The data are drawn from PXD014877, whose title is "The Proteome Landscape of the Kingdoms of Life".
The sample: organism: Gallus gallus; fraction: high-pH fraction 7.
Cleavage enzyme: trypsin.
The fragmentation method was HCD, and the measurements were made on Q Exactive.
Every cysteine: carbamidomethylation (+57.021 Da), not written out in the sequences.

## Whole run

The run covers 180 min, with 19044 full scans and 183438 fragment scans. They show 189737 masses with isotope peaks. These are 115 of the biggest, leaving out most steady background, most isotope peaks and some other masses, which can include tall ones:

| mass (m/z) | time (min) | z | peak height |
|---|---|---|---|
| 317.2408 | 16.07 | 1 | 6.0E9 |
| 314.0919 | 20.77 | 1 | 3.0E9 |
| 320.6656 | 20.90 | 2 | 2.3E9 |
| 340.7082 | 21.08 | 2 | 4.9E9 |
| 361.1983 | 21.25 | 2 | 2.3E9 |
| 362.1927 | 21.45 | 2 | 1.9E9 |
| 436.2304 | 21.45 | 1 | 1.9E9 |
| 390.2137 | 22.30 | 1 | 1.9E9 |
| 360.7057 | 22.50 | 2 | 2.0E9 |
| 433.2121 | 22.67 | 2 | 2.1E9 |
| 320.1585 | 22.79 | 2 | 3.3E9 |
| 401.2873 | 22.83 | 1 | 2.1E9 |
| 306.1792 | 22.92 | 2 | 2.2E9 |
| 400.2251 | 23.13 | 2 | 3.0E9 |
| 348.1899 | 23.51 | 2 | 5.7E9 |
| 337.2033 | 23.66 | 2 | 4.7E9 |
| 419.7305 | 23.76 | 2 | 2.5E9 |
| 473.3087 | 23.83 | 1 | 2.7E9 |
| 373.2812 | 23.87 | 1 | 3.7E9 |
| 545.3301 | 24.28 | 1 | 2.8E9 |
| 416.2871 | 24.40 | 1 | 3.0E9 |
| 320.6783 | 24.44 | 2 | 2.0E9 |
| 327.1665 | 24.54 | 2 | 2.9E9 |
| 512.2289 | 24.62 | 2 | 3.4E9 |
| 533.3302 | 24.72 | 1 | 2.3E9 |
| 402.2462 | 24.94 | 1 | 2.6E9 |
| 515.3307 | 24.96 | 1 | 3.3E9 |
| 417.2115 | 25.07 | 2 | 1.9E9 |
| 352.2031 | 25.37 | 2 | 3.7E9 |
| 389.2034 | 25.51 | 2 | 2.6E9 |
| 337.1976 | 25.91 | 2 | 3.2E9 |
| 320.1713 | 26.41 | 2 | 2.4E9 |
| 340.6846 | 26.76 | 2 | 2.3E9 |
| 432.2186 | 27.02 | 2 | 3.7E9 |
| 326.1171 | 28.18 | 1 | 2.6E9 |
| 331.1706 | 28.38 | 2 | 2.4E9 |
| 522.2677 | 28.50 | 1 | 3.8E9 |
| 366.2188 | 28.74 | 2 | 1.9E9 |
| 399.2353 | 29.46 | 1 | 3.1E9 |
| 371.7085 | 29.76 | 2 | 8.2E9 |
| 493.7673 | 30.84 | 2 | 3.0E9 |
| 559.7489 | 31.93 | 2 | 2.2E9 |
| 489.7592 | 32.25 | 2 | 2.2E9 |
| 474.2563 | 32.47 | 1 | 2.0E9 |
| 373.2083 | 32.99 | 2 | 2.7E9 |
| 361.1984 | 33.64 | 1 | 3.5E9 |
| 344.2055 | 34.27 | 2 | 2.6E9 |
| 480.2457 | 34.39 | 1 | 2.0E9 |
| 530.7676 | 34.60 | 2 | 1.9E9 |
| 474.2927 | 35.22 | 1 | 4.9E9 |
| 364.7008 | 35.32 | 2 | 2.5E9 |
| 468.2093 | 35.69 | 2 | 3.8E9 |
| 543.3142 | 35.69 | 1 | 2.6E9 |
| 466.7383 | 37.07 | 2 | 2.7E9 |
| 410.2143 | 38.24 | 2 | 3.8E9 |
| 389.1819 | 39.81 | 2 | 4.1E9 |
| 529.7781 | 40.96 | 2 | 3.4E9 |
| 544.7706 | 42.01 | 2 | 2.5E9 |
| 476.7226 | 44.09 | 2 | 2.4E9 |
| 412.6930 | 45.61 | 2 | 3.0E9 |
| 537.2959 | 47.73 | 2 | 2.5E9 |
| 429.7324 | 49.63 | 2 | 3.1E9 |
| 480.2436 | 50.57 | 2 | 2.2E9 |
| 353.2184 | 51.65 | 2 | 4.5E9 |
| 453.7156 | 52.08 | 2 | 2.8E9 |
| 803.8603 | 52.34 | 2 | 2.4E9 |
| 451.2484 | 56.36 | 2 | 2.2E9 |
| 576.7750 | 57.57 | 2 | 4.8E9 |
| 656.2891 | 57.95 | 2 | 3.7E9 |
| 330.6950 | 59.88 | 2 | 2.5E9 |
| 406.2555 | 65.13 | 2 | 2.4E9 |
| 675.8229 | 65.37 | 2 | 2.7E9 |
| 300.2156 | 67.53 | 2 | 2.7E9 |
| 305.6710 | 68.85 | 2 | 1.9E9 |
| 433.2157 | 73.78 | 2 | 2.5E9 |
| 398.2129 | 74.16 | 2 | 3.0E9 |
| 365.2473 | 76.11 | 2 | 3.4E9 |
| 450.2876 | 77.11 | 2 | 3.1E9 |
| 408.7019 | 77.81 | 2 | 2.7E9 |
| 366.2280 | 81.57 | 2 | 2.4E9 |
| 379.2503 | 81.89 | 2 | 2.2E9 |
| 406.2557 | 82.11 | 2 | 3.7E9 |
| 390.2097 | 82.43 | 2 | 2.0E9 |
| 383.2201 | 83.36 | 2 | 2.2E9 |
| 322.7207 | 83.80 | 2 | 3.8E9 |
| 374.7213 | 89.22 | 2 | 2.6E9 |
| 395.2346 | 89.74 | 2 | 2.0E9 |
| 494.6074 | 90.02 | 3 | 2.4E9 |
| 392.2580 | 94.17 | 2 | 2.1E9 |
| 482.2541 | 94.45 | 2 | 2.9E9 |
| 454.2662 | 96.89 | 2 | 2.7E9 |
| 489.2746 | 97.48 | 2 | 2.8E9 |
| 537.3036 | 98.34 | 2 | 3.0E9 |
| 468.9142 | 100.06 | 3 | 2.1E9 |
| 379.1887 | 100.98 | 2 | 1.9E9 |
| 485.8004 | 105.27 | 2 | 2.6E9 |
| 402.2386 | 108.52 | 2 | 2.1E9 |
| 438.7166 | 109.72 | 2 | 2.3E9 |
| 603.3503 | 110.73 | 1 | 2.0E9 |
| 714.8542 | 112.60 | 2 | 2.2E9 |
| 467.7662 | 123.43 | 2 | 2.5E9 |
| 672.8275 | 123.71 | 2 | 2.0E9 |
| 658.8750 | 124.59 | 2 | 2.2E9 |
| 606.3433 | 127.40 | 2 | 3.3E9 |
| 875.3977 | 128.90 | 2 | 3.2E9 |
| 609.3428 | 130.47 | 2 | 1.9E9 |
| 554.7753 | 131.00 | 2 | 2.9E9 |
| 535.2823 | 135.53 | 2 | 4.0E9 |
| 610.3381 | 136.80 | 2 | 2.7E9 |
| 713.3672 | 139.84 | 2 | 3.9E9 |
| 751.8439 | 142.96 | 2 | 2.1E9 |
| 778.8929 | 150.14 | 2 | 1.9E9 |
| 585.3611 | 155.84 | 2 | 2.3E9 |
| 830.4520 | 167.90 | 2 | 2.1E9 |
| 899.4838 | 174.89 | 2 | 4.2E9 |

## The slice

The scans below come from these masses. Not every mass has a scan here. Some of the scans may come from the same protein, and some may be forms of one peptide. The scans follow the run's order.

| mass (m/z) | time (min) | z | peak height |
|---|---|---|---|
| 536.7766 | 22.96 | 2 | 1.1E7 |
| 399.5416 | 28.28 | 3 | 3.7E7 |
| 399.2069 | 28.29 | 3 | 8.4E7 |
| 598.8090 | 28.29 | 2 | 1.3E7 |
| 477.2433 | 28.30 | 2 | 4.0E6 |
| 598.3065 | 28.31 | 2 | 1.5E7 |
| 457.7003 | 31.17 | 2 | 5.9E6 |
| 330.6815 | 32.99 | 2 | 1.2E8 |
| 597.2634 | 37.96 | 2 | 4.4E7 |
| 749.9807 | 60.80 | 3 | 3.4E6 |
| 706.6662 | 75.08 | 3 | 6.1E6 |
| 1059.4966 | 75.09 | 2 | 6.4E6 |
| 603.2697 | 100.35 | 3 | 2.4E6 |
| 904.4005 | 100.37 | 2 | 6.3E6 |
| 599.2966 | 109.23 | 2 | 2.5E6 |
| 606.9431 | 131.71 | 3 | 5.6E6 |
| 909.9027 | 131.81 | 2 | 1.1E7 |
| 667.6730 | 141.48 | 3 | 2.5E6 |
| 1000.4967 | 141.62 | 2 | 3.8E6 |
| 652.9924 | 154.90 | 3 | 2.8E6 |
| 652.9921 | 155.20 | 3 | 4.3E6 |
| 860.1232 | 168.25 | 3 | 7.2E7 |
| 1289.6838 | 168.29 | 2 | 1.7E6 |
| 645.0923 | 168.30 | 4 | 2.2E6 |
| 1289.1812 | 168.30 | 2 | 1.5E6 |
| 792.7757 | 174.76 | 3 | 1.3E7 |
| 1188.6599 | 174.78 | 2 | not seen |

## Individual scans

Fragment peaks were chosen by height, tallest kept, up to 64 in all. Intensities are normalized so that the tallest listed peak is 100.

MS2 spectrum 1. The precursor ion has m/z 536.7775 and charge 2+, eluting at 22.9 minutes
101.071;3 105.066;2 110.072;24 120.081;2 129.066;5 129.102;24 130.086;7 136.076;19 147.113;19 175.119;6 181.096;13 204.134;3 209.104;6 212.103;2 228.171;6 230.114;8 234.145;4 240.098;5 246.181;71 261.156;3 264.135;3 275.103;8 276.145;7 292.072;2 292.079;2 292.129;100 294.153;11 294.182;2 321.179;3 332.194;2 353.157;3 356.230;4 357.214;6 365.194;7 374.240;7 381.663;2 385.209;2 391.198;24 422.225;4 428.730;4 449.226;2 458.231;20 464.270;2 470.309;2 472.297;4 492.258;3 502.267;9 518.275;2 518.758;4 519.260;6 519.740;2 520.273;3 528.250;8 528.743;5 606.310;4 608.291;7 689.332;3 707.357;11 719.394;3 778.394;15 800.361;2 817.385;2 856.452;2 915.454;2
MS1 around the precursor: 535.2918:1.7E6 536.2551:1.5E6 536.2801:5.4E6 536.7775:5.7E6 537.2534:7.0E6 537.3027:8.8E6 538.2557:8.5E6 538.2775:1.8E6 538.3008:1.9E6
Top hit: GVHAVGETSSK with an M+1 precursor
Match confidence: 99%
Protein: Chromosome 5 open reading frame 24 (C5orf24, A0A8V0YCG8)
Interpreted peaks: Imm-H 110.072, a2 129.102, y1-NH3 130.086, y1 147.113, y2 234.145, b3-H2O 276.145, b3 294.153, y3 321.179, b4 365.194, y4 422.225, y9-H2O²⁺ 449.226, y9²⁺ 458.231, y6 608.291, y7 707.357, y8 778.394, y9 915.454

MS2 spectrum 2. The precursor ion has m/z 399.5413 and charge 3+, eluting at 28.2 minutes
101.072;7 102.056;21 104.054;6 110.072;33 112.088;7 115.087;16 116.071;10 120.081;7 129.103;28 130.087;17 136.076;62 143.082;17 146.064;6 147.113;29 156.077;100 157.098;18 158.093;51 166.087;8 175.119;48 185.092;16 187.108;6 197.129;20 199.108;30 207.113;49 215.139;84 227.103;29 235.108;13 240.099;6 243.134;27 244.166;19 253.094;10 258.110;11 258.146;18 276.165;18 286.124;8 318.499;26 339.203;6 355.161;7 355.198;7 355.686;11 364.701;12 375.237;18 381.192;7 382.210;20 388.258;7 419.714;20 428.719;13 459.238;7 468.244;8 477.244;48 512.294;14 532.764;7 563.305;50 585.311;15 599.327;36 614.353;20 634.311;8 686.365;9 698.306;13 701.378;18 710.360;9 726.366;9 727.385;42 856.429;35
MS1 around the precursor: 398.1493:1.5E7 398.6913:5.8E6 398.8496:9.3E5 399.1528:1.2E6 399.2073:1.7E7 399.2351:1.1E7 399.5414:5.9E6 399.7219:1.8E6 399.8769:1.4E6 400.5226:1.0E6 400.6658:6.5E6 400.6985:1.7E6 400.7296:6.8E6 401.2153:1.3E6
Top hit: LEPEQSHVTR with an M+1 precursor
Match confidence: 99%
Protein: Syntaxin-18 (STX18, A0A8V0Y2U5)
Interpreted peaks: Imm-Q 101.072, Imm-E 102.056, Imm-H 110.072, Imm-R-NH3 112.088, y1-NH3 158.093, y1 175.119, a2 215.139, b2 243.134, y2 276.165, y8³⁺ 318.499, internal PEQ 355.161, y6-NH3²⁺ 355.686, y3 375.237, y7-H2O²⁺ 419.714, y7²⁺ 428.719, y8²⁺ 477.244, y4 512.294, y9-H2O²⁺ 532.764, y5 599.327, y6-NH3 710.360, y6 727.385, y7 856.429

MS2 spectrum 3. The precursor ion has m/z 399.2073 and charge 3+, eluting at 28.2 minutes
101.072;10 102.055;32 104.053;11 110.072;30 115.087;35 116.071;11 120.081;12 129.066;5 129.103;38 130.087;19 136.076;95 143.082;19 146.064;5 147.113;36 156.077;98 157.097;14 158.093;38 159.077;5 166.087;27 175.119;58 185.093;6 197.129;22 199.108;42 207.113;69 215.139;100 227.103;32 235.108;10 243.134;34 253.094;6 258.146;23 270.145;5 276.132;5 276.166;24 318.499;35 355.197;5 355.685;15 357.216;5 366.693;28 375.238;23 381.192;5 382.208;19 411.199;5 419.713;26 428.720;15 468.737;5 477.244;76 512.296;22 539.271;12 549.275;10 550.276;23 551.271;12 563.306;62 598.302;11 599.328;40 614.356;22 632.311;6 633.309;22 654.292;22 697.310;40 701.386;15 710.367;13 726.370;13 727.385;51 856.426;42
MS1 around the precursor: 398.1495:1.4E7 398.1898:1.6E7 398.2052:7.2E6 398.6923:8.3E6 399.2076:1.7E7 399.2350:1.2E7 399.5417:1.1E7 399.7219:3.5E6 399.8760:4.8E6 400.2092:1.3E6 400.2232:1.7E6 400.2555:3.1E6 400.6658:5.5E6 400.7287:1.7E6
Top hit: LEPEQSHVTR
Match confidence: 99%
Protein: Syntaxin-18 (STX18, A0A8V0Y2U5)
Interpreted peaks: Imm-Q 101.072, Imm-E 102.055, Imm-H 110.072, y1-NH3 158.093, y1 175.119, a2 215.139, b2 243.134, y2 276.166, y8³⁺ 318.499, y6-NH3²⁺ 355.685, y3 375.238, b7²⁺ 411.199, y7-H2O²⁺ 419.713, y7²⁺ 428.720, y8-NH3²⁺ 468.737, y8²⁺ 477.244, y4 512.296, y5 599.328, y6-NH3 710.367, y6 727.385, y7 856.426

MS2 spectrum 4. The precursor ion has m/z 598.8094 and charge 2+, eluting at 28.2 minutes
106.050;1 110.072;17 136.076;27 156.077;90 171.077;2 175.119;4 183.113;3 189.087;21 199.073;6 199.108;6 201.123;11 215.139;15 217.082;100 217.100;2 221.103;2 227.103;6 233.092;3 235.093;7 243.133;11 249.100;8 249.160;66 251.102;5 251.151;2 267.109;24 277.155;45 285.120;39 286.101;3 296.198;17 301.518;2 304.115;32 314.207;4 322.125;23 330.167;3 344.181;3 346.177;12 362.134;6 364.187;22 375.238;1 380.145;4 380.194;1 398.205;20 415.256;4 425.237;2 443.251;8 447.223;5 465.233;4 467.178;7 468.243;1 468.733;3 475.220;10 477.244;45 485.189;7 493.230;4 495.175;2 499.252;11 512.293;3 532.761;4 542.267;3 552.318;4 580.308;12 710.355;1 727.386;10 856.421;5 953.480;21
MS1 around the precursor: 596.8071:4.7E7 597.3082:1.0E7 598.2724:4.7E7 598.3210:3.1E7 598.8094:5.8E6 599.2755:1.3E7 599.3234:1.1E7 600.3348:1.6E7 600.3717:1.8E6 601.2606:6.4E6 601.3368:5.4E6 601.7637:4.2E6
Top hit: LEPEQSHVTR with an M+1 precursor
Match confidence: 99%
Protein: Syntaxin-18 (STX18, A0A8V0Y2U5)
Interpreted peaks: Imm-H 110.072, y1 175.119, a2 215.139, b2 243.133, y3 375.238, y8-H2O²⁺ 468.243, y8-NH3²⁺ 468.733, y8²⁺ 477.244, y4 512.293, y9-H2O²⁺ 532.761, y6-NH3 710.355, y6 727.386, y7 856.421, y8 953.480

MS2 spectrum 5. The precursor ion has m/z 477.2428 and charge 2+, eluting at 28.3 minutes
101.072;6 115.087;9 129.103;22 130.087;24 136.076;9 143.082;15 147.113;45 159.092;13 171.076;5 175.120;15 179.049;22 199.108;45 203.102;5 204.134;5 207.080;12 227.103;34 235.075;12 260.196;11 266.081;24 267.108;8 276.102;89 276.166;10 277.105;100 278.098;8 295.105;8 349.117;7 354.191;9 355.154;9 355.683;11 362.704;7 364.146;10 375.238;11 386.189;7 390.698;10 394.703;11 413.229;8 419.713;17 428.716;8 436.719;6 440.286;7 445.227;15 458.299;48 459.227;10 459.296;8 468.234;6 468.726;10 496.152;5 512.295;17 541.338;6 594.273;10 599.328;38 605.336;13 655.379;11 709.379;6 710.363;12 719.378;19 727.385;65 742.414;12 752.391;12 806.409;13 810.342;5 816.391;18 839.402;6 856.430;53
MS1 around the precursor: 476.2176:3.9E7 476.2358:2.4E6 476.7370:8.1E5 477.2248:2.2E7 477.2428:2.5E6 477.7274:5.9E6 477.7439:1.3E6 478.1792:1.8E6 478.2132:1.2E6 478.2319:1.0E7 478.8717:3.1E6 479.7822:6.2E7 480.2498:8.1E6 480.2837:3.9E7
Compared with scan 3, this peptide measures about 242.13 Da lighter. The two peak together, so the shorter may have broken off the longer in the ion source. Recurring here: scan 3's y1, y2, y3, y4, y5, y6, y7 and y7²⁺.
Top hit: PEQSHVTR
Match confidence: 99%
Protein: Syntaxin-18 (STX18, A0A8V0Y2U5)
Interpreted peaks: Imm-Q 101.072, y1 175.120, a2 199.108, b2 227.103, y2 276.166, y6-NH3²⁺ 355.683, y3 375.238, y7-H2O²⁺ 419.713, y7²⁺ 428.716, precursor-NH3²⁺ 468.726, y4 512.295, y5 599.328, y6-H2O 709.379, y6-NH3 710.363, y6 727.385, y7-NH3 839.402, y7 856.430

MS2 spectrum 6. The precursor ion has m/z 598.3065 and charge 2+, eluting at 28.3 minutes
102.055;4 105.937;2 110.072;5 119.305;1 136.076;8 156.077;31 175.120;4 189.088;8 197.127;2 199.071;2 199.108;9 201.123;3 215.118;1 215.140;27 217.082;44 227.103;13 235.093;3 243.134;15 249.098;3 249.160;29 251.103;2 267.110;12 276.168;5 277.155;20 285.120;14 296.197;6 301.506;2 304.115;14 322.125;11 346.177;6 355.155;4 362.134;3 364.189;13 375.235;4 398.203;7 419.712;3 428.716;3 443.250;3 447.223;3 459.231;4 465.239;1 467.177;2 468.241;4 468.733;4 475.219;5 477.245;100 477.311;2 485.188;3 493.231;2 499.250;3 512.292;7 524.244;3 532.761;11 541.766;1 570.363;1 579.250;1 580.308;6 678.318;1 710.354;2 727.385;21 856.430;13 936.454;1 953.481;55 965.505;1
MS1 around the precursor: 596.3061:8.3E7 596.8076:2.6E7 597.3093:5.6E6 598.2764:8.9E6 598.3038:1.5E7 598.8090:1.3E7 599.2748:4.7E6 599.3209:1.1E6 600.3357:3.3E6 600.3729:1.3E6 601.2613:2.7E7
Same neutral mass as scan 3, in a different charge state and at about the same time. Shared peaks include scan 3's y1, y2, y3, y4, y6, y7, y7²⁺ and y8²⁺.
Top hit: LEPEQSHVTR
Match confidence: 99%
Protein: Syntaxin-18 (STX18, A0A8V0Y2U5)
Interpreted peaks: Imm-E 102.055, Imm-H 110.072, y1 175.120, internal EP-CO 199.108, internal VT 201.123, a2 215.140, internal EP 227.103, b2 243.134, y2 276.168, y3 375.235, y7-H2O²⁺ 419.712, y7²⁺ 428.716, y8-H2O²⁺ 468.241, y8-NH3²⁺ 468.733, y8²⁺ 477.245, y4 512.292, y9-H2O²⁺ 532.761, y9²⁺ 541.766, internal PEQSH 579.250, internal PEQSHV 678.318, y6-NH3 710.354, y6 727.385, y7 856.430, y8-NH3 936.454, y8 953.481

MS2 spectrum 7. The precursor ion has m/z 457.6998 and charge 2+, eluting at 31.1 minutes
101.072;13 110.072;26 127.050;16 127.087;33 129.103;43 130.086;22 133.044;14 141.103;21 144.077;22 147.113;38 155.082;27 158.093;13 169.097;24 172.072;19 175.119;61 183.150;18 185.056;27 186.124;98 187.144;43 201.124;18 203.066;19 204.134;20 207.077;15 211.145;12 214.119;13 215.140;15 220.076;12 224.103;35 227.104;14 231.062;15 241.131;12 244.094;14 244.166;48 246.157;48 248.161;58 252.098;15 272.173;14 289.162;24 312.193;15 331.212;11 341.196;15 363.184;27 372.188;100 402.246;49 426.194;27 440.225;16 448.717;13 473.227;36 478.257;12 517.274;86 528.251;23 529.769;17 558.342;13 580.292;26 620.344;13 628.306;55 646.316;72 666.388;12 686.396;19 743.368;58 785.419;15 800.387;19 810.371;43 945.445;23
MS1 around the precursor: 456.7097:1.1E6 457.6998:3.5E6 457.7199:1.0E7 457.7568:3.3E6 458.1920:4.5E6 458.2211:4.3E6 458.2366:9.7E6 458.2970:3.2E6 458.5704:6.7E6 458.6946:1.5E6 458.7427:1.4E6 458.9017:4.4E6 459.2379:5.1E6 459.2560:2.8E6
Top hit: DDGVM(+15.99)YAK
Match confidence: 50%
Also possible: another sequence or form (50%)
Protein: Neutral cholesterol ester hydrolase 1 (NCEH1, F1NF25), if the peptide is right
Interpreted peaks: y1-H2O 129.103, y1-NH3 130.086, y1 147.113, y2-NH3 201.124, a2 203.066, b2 231.062, y4 528.251, y6-CH4SO 620.344

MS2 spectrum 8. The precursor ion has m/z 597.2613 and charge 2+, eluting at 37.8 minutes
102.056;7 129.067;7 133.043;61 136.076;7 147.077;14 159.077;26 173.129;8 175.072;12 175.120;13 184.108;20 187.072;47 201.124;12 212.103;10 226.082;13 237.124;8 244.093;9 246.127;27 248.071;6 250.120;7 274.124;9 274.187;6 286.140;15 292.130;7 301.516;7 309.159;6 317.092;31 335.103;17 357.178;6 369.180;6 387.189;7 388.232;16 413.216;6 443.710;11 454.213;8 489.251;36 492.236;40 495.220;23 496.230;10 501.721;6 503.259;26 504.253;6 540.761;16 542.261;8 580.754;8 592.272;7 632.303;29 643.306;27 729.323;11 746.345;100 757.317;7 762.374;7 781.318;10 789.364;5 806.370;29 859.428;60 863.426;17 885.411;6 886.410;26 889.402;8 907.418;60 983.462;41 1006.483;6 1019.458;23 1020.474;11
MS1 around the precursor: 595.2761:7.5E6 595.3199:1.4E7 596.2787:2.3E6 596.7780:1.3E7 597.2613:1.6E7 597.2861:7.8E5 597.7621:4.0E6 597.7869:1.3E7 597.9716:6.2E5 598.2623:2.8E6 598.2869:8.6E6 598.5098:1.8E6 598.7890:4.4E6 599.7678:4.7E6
Top hit: SSCLNEDNVR
Match confidence: 90%
Protein: Chromosome 5 open reading frame 24 (C5orf24, A0A8V0YCG8)
Interpreted peaks: Imm-E 102.056, Imm-C(cam) 133.043, a2 147.077, b2 175.072, y1 175.120, y2 274.187, b3-H2O 317.092, b3 335.103, internal LNE 357.178, y3 388.232, y8-NH3²⁺ 501.721, y4 503.259, y5 632.303, y6-NH3 729.323, y6 746.345, y7 859.428, y8 1019.458
Probable co-eluting peptide: NPPPNADPNMK (2+), giving b2 212.103, b3 309.159, y4 489.251, y7 789.364, y8 886.410, y9 983.462

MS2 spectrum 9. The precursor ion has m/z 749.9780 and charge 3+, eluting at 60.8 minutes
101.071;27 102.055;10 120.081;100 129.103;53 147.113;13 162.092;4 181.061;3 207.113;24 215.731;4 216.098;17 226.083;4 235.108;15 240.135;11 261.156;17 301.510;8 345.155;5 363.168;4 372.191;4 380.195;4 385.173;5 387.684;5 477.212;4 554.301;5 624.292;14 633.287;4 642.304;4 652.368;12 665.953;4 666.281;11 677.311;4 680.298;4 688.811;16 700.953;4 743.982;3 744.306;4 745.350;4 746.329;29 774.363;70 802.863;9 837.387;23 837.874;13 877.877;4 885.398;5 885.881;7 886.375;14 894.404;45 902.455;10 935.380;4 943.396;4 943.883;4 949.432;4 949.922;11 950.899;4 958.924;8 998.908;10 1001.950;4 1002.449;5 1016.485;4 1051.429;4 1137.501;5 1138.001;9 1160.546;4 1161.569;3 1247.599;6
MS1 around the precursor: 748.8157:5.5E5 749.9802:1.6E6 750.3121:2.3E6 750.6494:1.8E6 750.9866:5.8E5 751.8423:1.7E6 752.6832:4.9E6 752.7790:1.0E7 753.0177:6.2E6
Top hit: FSQNS(+79.97)LDESEEKPSAEENK
Match confidence: 99%
Protein: Syntaxin-18 (STX18, A0A8V0Y2U5)
Interpreted peaks: Imm-Q 101.071, Imm-E 102.055, Imm-F 120.081, y1-H2O 129.103, y1 147.113, a2 207.113, internal SQ 216.098, b2 235.108, y2 261.156, b3-H2O 345.155, b3 363.168, y3-H2O 372.191, internal PSAE 385.173, y7²⁺ 387.684, b4 477.212, y11²⁺ 624.292, y6 677.311, y12-NH3²⁺ 680.298, y12²⁺ 688.811, precursor-H2O³⁺ 743.982, precursor-NH3³⁺ 744.306, y13²⁺ 746.329, y7 774.363, y14²⁺ 802.863, y15-H3PO4²⁺ 837.387, y15²⁺ 886.375, y16-H3PO4²⁺ 894.404, y8 902.455, y16²⁺ 943.396, y17-NH3²⁺ 998.908, y18-H3PO4²⁺ 1001.950, y18-H3PO4²⁺ iso1 1002.449, b18²⁺ 1051.429, y10 1160.546, y11 1247.599

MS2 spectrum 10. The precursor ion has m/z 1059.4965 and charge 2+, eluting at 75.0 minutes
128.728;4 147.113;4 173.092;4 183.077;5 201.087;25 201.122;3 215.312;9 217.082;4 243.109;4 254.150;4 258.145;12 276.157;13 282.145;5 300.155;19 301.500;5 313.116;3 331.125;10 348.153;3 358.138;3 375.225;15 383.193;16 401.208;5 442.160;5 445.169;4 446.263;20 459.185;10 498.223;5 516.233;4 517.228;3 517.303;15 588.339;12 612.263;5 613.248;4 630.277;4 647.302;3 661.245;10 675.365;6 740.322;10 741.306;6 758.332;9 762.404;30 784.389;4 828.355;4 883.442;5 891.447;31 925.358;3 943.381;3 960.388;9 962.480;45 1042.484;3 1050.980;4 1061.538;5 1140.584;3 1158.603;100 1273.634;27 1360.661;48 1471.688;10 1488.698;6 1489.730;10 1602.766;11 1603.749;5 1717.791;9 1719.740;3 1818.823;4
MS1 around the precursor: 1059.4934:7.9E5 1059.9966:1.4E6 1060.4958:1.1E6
Top hit: EAVTDNQSDPVAESSAAAVEK
Match confidence: 99%
Protein: Ral transcription factor IIIC subunit 3 (GTF3C3, A0A8V0Y8X2)
Interpreted peaks: y1 147.113, a2 173.092, b2-H2O 183.077, b2 201.087, internal VT 201.122, internal TD 217.082, internal NQ 243.109, y2-H2O 258.145, y2 276.157, b3-H2O 282.145, b3 300.155, internal TDN-H2O 313.116, internal TDN 331.125, internal DNQ 358.138, y3 375.225, b4-H2O 383.193, b4 401.208, internal DNQS 445.169, y4 446.263, internal TDNQ 459.185, b5-H2O 498.223, b5 516.233, y5 517.303, y6 588.339, b6-H2O 612.263, b6-NH3 613.248, b6 630.277, y7 675.365, b7-H2O 740.322, b7-NH3 741.306, b7 758.332, y8 762.404, y9 891.447, b9-NH3 943.381, b9 960.388, y10 962.480, precursor-NH3²⁺ 1050.980, y11 1061.538, y12-H2O 1140.584, y12 1158.603, y13 1273.634, y14 1360.661, y15-NH3 1471.688, y15 1488.698, y16 1602.766, y17 1717.791, y18 1818.823

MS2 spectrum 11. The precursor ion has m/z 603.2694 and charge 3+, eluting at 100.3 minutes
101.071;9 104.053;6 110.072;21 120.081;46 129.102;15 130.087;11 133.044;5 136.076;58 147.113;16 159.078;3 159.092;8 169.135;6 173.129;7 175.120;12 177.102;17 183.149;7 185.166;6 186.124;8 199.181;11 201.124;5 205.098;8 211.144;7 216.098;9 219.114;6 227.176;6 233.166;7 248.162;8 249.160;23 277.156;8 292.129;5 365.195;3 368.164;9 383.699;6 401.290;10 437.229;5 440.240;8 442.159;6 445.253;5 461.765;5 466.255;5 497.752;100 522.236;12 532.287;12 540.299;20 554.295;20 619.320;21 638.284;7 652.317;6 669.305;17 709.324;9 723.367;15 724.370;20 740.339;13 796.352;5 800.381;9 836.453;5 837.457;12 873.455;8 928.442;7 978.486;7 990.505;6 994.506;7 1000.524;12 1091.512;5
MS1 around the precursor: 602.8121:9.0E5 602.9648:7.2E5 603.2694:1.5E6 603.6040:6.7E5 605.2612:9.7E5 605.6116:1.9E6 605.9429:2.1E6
Top hit: (+42.01)-MMHPVASSNAAFCGTGK
Match confidence: 98%
Protein: Chromosome 5 open reading frame 24 (C5orf24, A0A8V0YCG8)
Interpreted peaks: Imm-M 104.053, Imm-H 110.072, Imm-F 120.081, y1-H2O 129.102, y1-NH3 130.087, Imm-C(cam) 133.044, y1 147.113, y2-H2O 186.124, internal GTG 216.098, b3 442.159, y5 522.236, b5 638.284, y6 669.305, b6 709.324, y7 740.339, b7 796.352

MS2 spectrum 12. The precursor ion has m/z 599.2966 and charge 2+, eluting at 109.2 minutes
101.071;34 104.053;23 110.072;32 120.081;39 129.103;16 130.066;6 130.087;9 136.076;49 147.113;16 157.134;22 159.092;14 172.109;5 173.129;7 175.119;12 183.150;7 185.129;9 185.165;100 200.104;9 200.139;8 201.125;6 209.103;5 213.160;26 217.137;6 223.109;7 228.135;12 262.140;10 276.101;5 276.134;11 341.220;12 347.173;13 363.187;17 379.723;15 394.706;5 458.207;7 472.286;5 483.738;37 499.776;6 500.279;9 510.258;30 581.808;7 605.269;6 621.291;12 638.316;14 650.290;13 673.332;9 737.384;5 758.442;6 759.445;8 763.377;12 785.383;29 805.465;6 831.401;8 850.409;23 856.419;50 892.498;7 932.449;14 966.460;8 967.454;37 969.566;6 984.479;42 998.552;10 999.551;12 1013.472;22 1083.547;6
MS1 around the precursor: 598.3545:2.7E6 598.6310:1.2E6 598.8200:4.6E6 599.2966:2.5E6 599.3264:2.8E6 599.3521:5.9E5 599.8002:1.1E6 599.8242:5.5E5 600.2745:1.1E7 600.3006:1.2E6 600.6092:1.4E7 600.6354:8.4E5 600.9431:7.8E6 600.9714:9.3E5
Top hit: AIYSLCDLSR
Match confidence: 65%
Also possible: another sequence or form (35%)
Protein: Ral transcription factor IIIC subunit 3 (GTF3C3, A0A8V0Y8X2), if the peptide is right
Interpreted peaks: Imm-Y 136.076, a2 157.134, y1 175.119, b2 185.129, y5 650.290, y6 763.377, y7 850.409, y8 1013.472
Probable co-eluting peptide: SGMIEYWTGTPHEYK (3+), giving y1 147.113, b3 276.101, y5 673.332, y7 831.401, y8 932.449

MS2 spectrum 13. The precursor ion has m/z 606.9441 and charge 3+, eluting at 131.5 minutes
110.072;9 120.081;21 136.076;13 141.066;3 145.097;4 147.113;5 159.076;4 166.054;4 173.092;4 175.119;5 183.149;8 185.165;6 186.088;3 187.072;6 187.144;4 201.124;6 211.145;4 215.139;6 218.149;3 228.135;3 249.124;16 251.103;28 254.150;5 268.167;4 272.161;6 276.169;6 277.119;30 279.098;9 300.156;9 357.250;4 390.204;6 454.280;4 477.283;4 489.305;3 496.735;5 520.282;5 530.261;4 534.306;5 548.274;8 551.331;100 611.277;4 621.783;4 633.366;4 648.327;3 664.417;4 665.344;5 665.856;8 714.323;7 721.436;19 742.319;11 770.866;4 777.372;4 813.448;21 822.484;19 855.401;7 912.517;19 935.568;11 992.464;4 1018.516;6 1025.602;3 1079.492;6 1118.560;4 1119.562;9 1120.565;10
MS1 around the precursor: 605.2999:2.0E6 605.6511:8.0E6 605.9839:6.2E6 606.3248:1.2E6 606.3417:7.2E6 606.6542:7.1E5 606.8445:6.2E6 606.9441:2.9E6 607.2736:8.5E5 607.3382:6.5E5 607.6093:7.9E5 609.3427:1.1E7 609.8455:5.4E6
Top hit: DYINAYSHIMSEYGR
Match confidence: 99%
Protein: Syntaxin-18 (STX18, A0A8V0Y2U5)
Interpreted peaks: Imm-H 110.072, Imm-Y 136.076, y1 175.119, a2 251.103, b2 279.098, y8²⁺ 496.735, y5 611.277, y10²⁺ 621.783, y12²⁺ 714.323, y6 742.319, y13²⁺ 770.866, y7 855.401, y8 992.464, y9 1079.492

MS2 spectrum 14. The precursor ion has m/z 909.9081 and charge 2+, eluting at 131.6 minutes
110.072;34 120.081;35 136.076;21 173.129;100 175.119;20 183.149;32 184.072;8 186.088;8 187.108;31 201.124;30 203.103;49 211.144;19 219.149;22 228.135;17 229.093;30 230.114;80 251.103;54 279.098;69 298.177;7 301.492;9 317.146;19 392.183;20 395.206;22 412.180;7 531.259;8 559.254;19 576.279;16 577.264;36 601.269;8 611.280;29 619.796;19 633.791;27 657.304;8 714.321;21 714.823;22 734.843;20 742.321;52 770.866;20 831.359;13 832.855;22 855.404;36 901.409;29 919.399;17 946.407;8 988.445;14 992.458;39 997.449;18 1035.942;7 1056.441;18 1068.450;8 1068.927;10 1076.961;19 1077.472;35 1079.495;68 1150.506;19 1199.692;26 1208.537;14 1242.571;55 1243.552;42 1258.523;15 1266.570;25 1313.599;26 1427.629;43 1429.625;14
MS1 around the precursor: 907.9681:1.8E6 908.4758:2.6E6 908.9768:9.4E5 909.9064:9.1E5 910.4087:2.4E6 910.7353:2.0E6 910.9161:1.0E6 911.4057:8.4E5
The same neutral mass as scan 13, at another charge and at about the same time. The peaks in common include scan 13's y1, y5, y6, y7, y8, y9, y12²⁺ and y13²⁺.
Top hit: DYINAYSHIMSEYGR
Match confidence: 99%
Protein: Syntaxin-18 (STX18, A0A8V0Y2U5)
Interpreted peaks: Imm-H 110.072, Imm-Y 136.076, y1 175.119, internal NA 186.088, internal IN 228.135, a2 251.103, b2 279.098, b3 392.183, y3 395.206, b5-H2O 559.254, b5 577.264, y5 611.280, y11²⁺ 657.304, y12²⁺ 714.321, y12²⁺ iso1 714.823, y6 742.321, y13²⁺ 770.866, y7 855.404, precursor-NH3²⁺ 901.409, b8-H2O 946.407, y8 992.458, y9 1079.495, b10 1208.537, y10 1242.571, y11 1313.599, y12 1427.629

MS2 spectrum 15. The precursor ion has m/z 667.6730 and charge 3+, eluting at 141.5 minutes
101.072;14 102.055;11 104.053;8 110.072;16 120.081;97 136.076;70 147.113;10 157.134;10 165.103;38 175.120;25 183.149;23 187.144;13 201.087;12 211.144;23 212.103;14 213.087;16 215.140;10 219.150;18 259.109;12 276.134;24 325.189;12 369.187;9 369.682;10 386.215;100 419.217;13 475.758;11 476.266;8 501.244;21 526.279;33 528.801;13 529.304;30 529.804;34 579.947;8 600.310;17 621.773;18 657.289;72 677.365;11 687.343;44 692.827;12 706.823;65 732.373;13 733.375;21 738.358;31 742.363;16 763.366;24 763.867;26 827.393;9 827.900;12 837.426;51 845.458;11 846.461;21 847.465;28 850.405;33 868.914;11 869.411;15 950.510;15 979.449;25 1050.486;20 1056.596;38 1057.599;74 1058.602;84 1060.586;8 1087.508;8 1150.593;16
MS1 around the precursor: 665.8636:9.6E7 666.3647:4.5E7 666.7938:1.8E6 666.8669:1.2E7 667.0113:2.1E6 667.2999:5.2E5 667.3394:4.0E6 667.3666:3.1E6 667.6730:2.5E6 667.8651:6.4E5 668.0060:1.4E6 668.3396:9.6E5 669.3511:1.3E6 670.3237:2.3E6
Top hit: HFLQPDVLAEYSVDPNR with an M+1 precursor
Match confidence: 90%
Protein: Neutral cholesterol ester hydrolase 1 (NCEH1, F1NF25)
Interpreted peaks: Imm-Q 101.072, Imm-E 102.055, Imm-H 110.072, Imm-F 120.081, Imm-Y 136.076, y1 175.120, internal AE 201.087, internal PN 212.103, internal PD 213.087, y3-NH3 369.187, b6²⁺ 369.682, y3 386.215, b7²⁺ 419.217, b8²⁺ 475.758, y4 501.244, b4 526.279, y5 600.310, y6 687.343, b6 738.358, b7 837.426, y7 850.405, b8 950.510, y8 979.449, y9 1050.486, b10 1150.593

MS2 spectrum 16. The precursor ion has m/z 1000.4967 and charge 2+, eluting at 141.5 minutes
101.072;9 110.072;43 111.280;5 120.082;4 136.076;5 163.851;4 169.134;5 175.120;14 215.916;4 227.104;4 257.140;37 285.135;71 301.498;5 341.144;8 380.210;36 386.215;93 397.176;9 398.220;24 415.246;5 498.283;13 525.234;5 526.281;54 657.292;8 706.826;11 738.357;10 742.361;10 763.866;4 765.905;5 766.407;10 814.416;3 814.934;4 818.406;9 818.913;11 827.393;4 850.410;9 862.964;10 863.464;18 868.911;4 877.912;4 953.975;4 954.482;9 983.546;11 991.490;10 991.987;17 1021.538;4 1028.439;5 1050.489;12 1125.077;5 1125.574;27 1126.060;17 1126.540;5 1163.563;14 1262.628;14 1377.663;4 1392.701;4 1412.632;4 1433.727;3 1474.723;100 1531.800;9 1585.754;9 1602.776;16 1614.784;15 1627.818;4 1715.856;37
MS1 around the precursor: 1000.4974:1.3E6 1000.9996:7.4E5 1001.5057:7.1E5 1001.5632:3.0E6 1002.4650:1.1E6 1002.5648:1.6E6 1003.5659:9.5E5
Top hit: HFLQPDVLAEYSVDPNR
Match confidence: 99%
Protein: Neutral cholesterol ester hydrolase 1 (NCEH1, F1NF25)
Interpreted peaks: Imm-Q 101.072, Imm-H 110.072, Imm-F 120.082, Imm-Y 136.076, y1 175.120, a2 257.140, b2 285.135, internal QPD 341.144, b3-H2O 380.210, y3 386.215, b3 398.220, a4 498.283, b4 526.281, b6 738.357, y7 850.410, precursor-H2O²⁺ 991.490, precursor-NH3²⁺ 991.987, b9 1021.538, y9 1050.489, y10 1163.563, y11 1262.628, y12 1377.663, y13 1474.723, y14-NH3 1585.754, y14 1602.776, b14 1614.784, y15 1715.856

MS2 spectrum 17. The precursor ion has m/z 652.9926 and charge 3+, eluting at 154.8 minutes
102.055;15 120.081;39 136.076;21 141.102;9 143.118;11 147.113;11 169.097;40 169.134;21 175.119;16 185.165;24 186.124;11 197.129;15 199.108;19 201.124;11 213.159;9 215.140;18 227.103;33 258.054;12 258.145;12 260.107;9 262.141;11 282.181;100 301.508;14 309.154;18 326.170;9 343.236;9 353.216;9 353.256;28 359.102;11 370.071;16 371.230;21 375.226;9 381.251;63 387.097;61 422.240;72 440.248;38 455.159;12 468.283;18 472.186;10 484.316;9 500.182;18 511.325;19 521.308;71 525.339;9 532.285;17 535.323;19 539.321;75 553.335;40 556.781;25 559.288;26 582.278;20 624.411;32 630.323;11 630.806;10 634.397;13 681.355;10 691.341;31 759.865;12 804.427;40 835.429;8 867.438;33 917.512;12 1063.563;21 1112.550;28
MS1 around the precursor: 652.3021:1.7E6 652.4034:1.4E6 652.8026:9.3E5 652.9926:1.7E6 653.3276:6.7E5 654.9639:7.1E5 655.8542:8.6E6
Top hit: LVPEVCFPEQFHDALR
Match confidence: 90%
Protein: Neutral cholesterol ester hydrolase 1 (NCEH1, F1NF25)
Interpreted peaks: Imm-E 102.055, Imm-F 120.081, y1 175.119, a2 185.165, b2 213.159, y9²⁺ 556.781, y14³⁺ 582.278, y10²⁺ 630.323, y12²⁺ 759.865, y9 1112.550

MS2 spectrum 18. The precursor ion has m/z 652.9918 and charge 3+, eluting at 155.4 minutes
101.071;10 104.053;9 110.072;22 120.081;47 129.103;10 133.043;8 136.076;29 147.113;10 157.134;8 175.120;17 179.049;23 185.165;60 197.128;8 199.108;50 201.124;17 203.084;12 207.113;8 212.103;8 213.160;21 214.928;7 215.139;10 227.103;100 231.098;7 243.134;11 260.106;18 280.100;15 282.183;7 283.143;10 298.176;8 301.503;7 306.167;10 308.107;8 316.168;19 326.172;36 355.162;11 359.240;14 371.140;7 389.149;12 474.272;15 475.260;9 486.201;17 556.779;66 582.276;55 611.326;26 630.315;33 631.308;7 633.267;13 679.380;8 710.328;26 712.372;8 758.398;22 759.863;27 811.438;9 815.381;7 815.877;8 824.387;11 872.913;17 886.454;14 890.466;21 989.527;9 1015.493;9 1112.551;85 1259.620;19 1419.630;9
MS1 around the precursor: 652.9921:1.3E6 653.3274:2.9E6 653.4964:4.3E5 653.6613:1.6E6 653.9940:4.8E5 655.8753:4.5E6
The same precursor as scan 17. Recurring here: that scan's b2, y1, y9, y9²⁺, y10²⁺, y12²⁺ and y14³⁺.
Top hit: LVPEVCFPEQFHDALR
Match confidence: 99%
Protein: Neutral cholesterol ester hydrolase 1 (NCEH1, F1NF25)
Interpreted peaks: Imm-Q 101.071, Imm-H 110.072, Imm-F 120.081, Imm-C(cam) 133.043, y1 175.120, a2 185.165, internal VP 197.128, internal PE-CO 199.108, b2 213.160, internal PE 227.103, internal VC 260.106, y5²⁺ 306.167, internal CF 308.107, internal VPE 326.172, internal PEQ 355.162, y3 359.240, internal EVC-H2O 371.140, internal EVC 389.149, y4 474.272, internal PEVC 486.201, y9²⁺ 556.779, y14³⁺ 582.276, y5 611.326, y10²⁺ 630.315, internal PEVCF 633.267, y11²⁺ 710.328, y6 758.398, y12²⁺ 759.863, y13-H2O²⁺ 815.381, y13-NH3²⁺ 815.877, y13²⁺ 824.387, y14²⁺ 872.913, y7 886.454, y8 1015.493, y9 1112.551, y10 1259.620

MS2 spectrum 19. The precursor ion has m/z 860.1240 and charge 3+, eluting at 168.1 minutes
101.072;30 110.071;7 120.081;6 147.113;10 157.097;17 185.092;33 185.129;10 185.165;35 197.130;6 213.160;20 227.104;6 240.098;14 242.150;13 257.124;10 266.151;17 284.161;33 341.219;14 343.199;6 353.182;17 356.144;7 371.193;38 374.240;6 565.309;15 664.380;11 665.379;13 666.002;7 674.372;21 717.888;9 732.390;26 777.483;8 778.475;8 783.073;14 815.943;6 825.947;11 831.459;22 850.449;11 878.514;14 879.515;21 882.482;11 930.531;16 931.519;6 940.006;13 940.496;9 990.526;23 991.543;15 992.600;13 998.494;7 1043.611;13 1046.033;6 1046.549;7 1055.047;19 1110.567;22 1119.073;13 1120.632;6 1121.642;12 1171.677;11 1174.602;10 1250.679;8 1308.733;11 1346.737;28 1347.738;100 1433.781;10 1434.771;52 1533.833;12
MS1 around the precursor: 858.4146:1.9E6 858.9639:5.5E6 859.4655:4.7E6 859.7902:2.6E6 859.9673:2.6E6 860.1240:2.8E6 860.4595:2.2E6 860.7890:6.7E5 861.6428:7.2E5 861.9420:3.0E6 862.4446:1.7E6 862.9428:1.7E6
Top hit: VLQQETDIDNIHQLVVGATENIK with an M+1 precursor
Match confidence: 99%
Protein: Syntaxin-18 (STX18, A0A8V0Y2U5)
Interpreted peaks: Imm-Q 101.072, Imm-H 110.071, y1 147.113, a2 185.165, b2 213.160, b3 341.219, y3 374.240, y7 732.390, y15²⁺ 825.947, y8 831.459, y16²⁺ 882.482, y9 930.531, y17²⁺ 940.006, y18²⁺ 990.526, y10 1043.611, y19-H2O²⁺ 1046.033, y19²⁺ 1055.047, y20-NH3²⁺ 1110.567, y20²⁺ 1119.073, y11 1171.677, y21-NH3²⁺ 1174.602, y12 1308.733

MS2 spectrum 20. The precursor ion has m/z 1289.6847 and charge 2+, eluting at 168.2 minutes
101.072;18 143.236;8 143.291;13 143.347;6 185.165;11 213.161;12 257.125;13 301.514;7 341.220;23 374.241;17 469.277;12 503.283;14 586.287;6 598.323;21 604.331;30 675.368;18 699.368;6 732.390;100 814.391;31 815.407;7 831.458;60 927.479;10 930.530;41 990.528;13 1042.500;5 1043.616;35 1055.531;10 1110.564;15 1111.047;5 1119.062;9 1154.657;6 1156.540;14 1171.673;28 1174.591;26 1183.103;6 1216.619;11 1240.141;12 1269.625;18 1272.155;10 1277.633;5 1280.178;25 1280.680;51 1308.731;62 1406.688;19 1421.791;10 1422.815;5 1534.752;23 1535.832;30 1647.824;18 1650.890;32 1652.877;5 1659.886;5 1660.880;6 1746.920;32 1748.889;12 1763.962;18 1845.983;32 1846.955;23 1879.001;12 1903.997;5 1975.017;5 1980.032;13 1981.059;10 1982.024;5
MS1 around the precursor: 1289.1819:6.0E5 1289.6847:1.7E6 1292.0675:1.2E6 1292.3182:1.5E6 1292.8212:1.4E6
Top hit: VLQQETDIDNIHQLVVGATENIK with an M+1 precursor
Match confidence: 99%
Protein: Syntaxin-18 (STX18, A0A8V0Y2U5)
Interpreted peaks: Imm-Q 101.072, a2 185.165, b2 213.161, internal QQ 257.125, b3 341.220, y3 374.241, b4 469.277, y4 503.283, b5 598.323, y5 604.331, y6 675.368, b6 699.368, y7 732.390, b7 814.391, b14-H2O²⁺ 815.407, y8 831.458, b8 927.479, y9 930.530, y18²⁺ 990.528, b9 1042.500, y10 1043.616, y20-NH3²⁺ 1110.564, y20²⁺ 1119.062, y11-NH3 1154.657, b10 1156.540, y11 1171.673, y21-NH3²⁺ 1174.591, y21²⁺ 1183.103, b11 1269.625, precursor-H2O²⁺ 1280.178, precursor-NH3²⁺ 1280.680, y12 1308.731, b12 1406.688, y13 1421.791, b13 1534.752, y14 1535.832, b14 1647.824, y15 1650.890, b15 1746.920, y16 1763.962, b16 1845.983, y17 1879.001, y18 1980.032

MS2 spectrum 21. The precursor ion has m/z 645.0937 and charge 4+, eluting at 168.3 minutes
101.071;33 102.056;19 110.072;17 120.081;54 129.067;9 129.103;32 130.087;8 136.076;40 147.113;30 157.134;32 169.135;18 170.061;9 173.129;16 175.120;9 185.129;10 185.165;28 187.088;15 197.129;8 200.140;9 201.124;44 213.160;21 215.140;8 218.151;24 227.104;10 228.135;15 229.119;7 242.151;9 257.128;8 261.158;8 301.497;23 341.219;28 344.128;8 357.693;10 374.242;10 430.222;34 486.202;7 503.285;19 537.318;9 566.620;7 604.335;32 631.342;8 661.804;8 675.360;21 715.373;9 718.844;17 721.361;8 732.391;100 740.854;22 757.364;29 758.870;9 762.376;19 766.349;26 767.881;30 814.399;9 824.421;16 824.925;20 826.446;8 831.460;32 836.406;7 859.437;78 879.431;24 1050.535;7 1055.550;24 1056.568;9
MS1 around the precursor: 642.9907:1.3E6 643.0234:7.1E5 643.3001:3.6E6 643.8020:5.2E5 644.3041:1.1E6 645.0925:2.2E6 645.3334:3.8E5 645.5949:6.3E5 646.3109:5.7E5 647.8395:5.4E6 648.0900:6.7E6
Top hit: VLQQETDIDNIHQLVVGATENIK
Match confidence: 99%
Protein: Syntaxin-18 (STX18, A0A8V0Y2U5)
Interpreted peaks: Imm-Q 101.071, Imm-E 102.056, Imm-H 110.072, y1-H2O 129.103, y1-NH3 130.087, y1 147.113, a2 185.165, b2 213.160, internal VGA 228.135, b3 341.219, y7-H2O²⁺ 357.693, y3 374.242, y4 503.285, y5 604.335, y7-NH3 715.373, y7 732.391, b13-H2O²⁺ 758.870, b13²⁺ 767.881, b7 814.399, b14²⁺ 824.421, b14²⁺ iso1 824.925, y8 831.460
Probable co-eluting peptide: VDYIM(+15.99)QLPVPMDAALNK (3+), giving y2 261.158, y6 631.342, b6 766.349, y8 859.437, b7 879.431

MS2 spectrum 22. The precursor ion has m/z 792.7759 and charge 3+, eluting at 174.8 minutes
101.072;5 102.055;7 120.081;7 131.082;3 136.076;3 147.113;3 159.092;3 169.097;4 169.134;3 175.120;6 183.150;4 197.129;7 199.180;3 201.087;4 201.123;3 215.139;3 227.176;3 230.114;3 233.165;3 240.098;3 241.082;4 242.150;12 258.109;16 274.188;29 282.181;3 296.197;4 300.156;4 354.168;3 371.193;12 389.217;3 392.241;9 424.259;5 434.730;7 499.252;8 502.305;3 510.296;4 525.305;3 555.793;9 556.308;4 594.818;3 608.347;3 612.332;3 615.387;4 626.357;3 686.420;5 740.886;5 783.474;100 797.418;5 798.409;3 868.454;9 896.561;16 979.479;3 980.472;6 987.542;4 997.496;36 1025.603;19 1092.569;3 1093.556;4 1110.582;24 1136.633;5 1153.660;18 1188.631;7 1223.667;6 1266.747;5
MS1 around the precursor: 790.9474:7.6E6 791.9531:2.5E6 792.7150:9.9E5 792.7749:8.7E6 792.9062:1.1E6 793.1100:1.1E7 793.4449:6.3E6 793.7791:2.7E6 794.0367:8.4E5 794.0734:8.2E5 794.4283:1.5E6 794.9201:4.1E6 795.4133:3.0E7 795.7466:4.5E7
Top hit: PVVQTTGNAEIIQEIPALLDVR
Match confidence: 99%
Protein: Neutral cholesterol ester hydrolase 1 (NCEH1, F1NF25)
Interpreted peaks: Imm-Q 101.072, Imm-E 102.055, internal PA 169.097, a2 169.134, y1 175.120, b2 197.129, internal II-CO 199.180, internal AE 201.087, internal II 227.176, internal QT 230.114, internal QE-H2O 240.098, internal IQ 242.150, internal QE 258.109, y2 274.188, internal IPA 282.181, b3 296.197, internal IQE 371.193, y3 389.217, y7²⁺ 392.241, b4 424.259, y4 502.305, internal PALLD 510.296, b5 525.305, b6-H2O 608.347, y5 615.387, b6 626.357, y6 686.420, y7 783.474, b8 797.418, b9 868.454, y8 896.561, b10-H2O 979.479, b10-NH3 980.472, b10 997.496, y9 1025.603, b11-H2O 1092.569, b11-NH3 1093.556, b11 1110.582, y10-NH3 1136.633, y10 1153.660, b12 1223.667, y11 1266.747

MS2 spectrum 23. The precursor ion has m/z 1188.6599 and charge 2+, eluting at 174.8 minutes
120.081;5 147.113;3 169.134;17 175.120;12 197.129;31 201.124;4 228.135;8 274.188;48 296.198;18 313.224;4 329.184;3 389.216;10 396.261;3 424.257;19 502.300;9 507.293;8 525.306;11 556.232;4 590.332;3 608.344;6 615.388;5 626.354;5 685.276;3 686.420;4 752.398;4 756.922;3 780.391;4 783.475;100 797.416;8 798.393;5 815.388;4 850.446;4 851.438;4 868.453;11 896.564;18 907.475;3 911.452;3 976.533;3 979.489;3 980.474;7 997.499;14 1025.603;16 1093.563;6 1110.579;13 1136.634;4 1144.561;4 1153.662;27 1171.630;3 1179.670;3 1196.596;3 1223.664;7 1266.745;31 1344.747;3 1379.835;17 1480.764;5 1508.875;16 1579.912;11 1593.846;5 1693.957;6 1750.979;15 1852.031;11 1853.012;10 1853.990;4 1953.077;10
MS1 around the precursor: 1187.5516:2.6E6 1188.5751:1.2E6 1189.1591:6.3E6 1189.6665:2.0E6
Same neutral mass as scan 22, at another charge and at about the same time. Recurring here: scan 22's y4, y5, y6, y7, y8, y9, y10 and y11.
Top hit: PVVQTTGNAEIIQEIPALLDVR
Match confidence: 99%
Protein: Neutral cholesterol ester hydrolase 1 (NCEH1, F1NF25)
Interpreted peaks: a2 169.134, y1 175.120, b2 197.129, internal VQ 228.135, y2 274.188, b3 296.198, internal VQT 329.184, y3 389.216, a4 396.261, b4 424.257, y4 502.300, b5-H2O 507.293, b5 525.306, b6-H2O 608.344, y5 615.388, b6 626.354, y6 686.420, b8-NH3 780.391, y7 783.475, b8 797.416, b9-H2O 850.446, b9-NH3 851.438, b9 868.453, y8 896.564, b10-H2O 979.489, b10-NH3 980.474, b10 997.499, y9 1025.603, b11-NH3 1093.563, b11 1110.579, y10-NH3 1136.634, y10 1153.662, precursor-H2O²⁺ 1179.670, b12 1223.664, y11 1266.745, y12 1379.835, b14 1480.764, y13 1508.875, y14 1579.912, b15 1593.846, y15 1693.957, y16 1750.979, y17 1852.031, y18 1953.077

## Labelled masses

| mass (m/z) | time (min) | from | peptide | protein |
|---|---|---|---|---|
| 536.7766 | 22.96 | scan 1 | GVHAVGETSSK with an M+1 precursor | C5orf24 |
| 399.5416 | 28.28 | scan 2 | LEPEQSHVTR with an M+1 precursor | STX18 |
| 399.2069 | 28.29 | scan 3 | LEPEQSHVTR | STX18 |
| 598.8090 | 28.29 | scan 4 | LEPEQSHVTR with an M+1 precursor | STX18 |
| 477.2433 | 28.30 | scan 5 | PEQSHVTR | STX18 |
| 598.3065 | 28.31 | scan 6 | LEPEQSHVTR | STX18 |
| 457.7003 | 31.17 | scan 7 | DDGVM(+15.99)YAK (uncertain) | NCEH1, if the peptide is right |
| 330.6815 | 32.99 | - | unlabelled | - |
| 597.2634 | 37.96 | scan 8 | SSCLNEDNVR | C5orf24 |
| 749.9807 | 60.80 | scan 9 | FSQNS(+79.97)LDESEEKPSAEENK | STX18 |
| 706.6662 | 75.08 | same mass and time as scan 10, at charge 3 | EAVTDNQSDPVAESSAAAVEK | GTF3C3 |
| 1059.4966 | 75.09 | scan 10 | EAVTDNQSDPVAESSAAAVEK | GTF3C3 |
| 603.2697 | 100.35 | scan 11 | (+42.01)-MMHPVASSNAAFCGTGK | C5orf24 |
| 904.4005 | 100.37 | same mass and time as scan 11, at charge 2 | (+42.01)-MMHPVASSNAAFCGTGK | C5orf24 |
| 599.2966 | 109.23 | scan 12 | AIYSLCDLSR (uncertain) | GTF3C3, if the peptide is right |
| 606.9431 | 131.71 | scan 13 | DYINAYSHIMSEYGR | STX18 |
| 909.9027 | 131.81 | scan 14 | DYINAYSHIMSEYGR | STX18 |
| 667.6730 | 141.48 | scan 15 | HFLQPDVLAEYSVDPNR with an M+1 precursor | NCEH1 |
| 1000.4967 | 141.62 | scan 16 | HFLQPDVLAEYSVDPNR | NCEH1 |
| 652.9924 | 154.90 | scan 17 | LVPEVCFPEQFHDALR | NCEH1 |
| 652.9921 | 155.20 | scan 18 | LVPEVCFPEQFHDALR | NCEH1 |
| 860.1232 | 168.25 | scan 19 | VLQQETDIDNIHQLVVGATENIK with an M+1 precursor | STX18 |
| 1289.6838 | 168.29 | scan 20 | VLQQETDIDNIHQLVVGATENIK with an M+1 precursor | STX18 |
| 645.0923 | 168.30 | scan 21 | VLQQETDIDNIHQLVVGATENIK | STX18 |
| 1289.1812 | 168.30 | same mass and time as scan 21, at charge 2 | VLQQETDIDNIHQLVVGATENIK | STX18 |
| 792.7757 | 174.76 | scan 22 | PVVQTTGNAEIIQEIPALLDVR | NCEH1 |
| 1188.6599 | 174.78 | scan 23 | PVVQTTGNAEIIQEIPALLDVR | NCEH1 |

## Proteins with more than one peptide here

- Scans 1, 8 and 11: 3 peptides of Chromosome 5 open reading frame 24 (C5orf24, A0A8V0YCG8). These scans cover residues 1-27 and 172-182 of its 188 residues.
- Scans 2, 3, 4, 5, 6, 9, 13, 14, 19, 20 and 21: 5 peptides of Syntaxin-18 (STX18, A0A8V0Y2U5). These scans cover residues 71-85, 175-184, 192-210 and 280-302 of its 341 residues.
- Scans 15, 16, 17, 18, 22 and 23: 3 peptides of Neutral cholesterol ester hydrolase 1 (NCEH1, F1NF25). These scans cover residues 149-164, 168-184 and 302-323 of its 408 residues. Scan 7 may belong here too.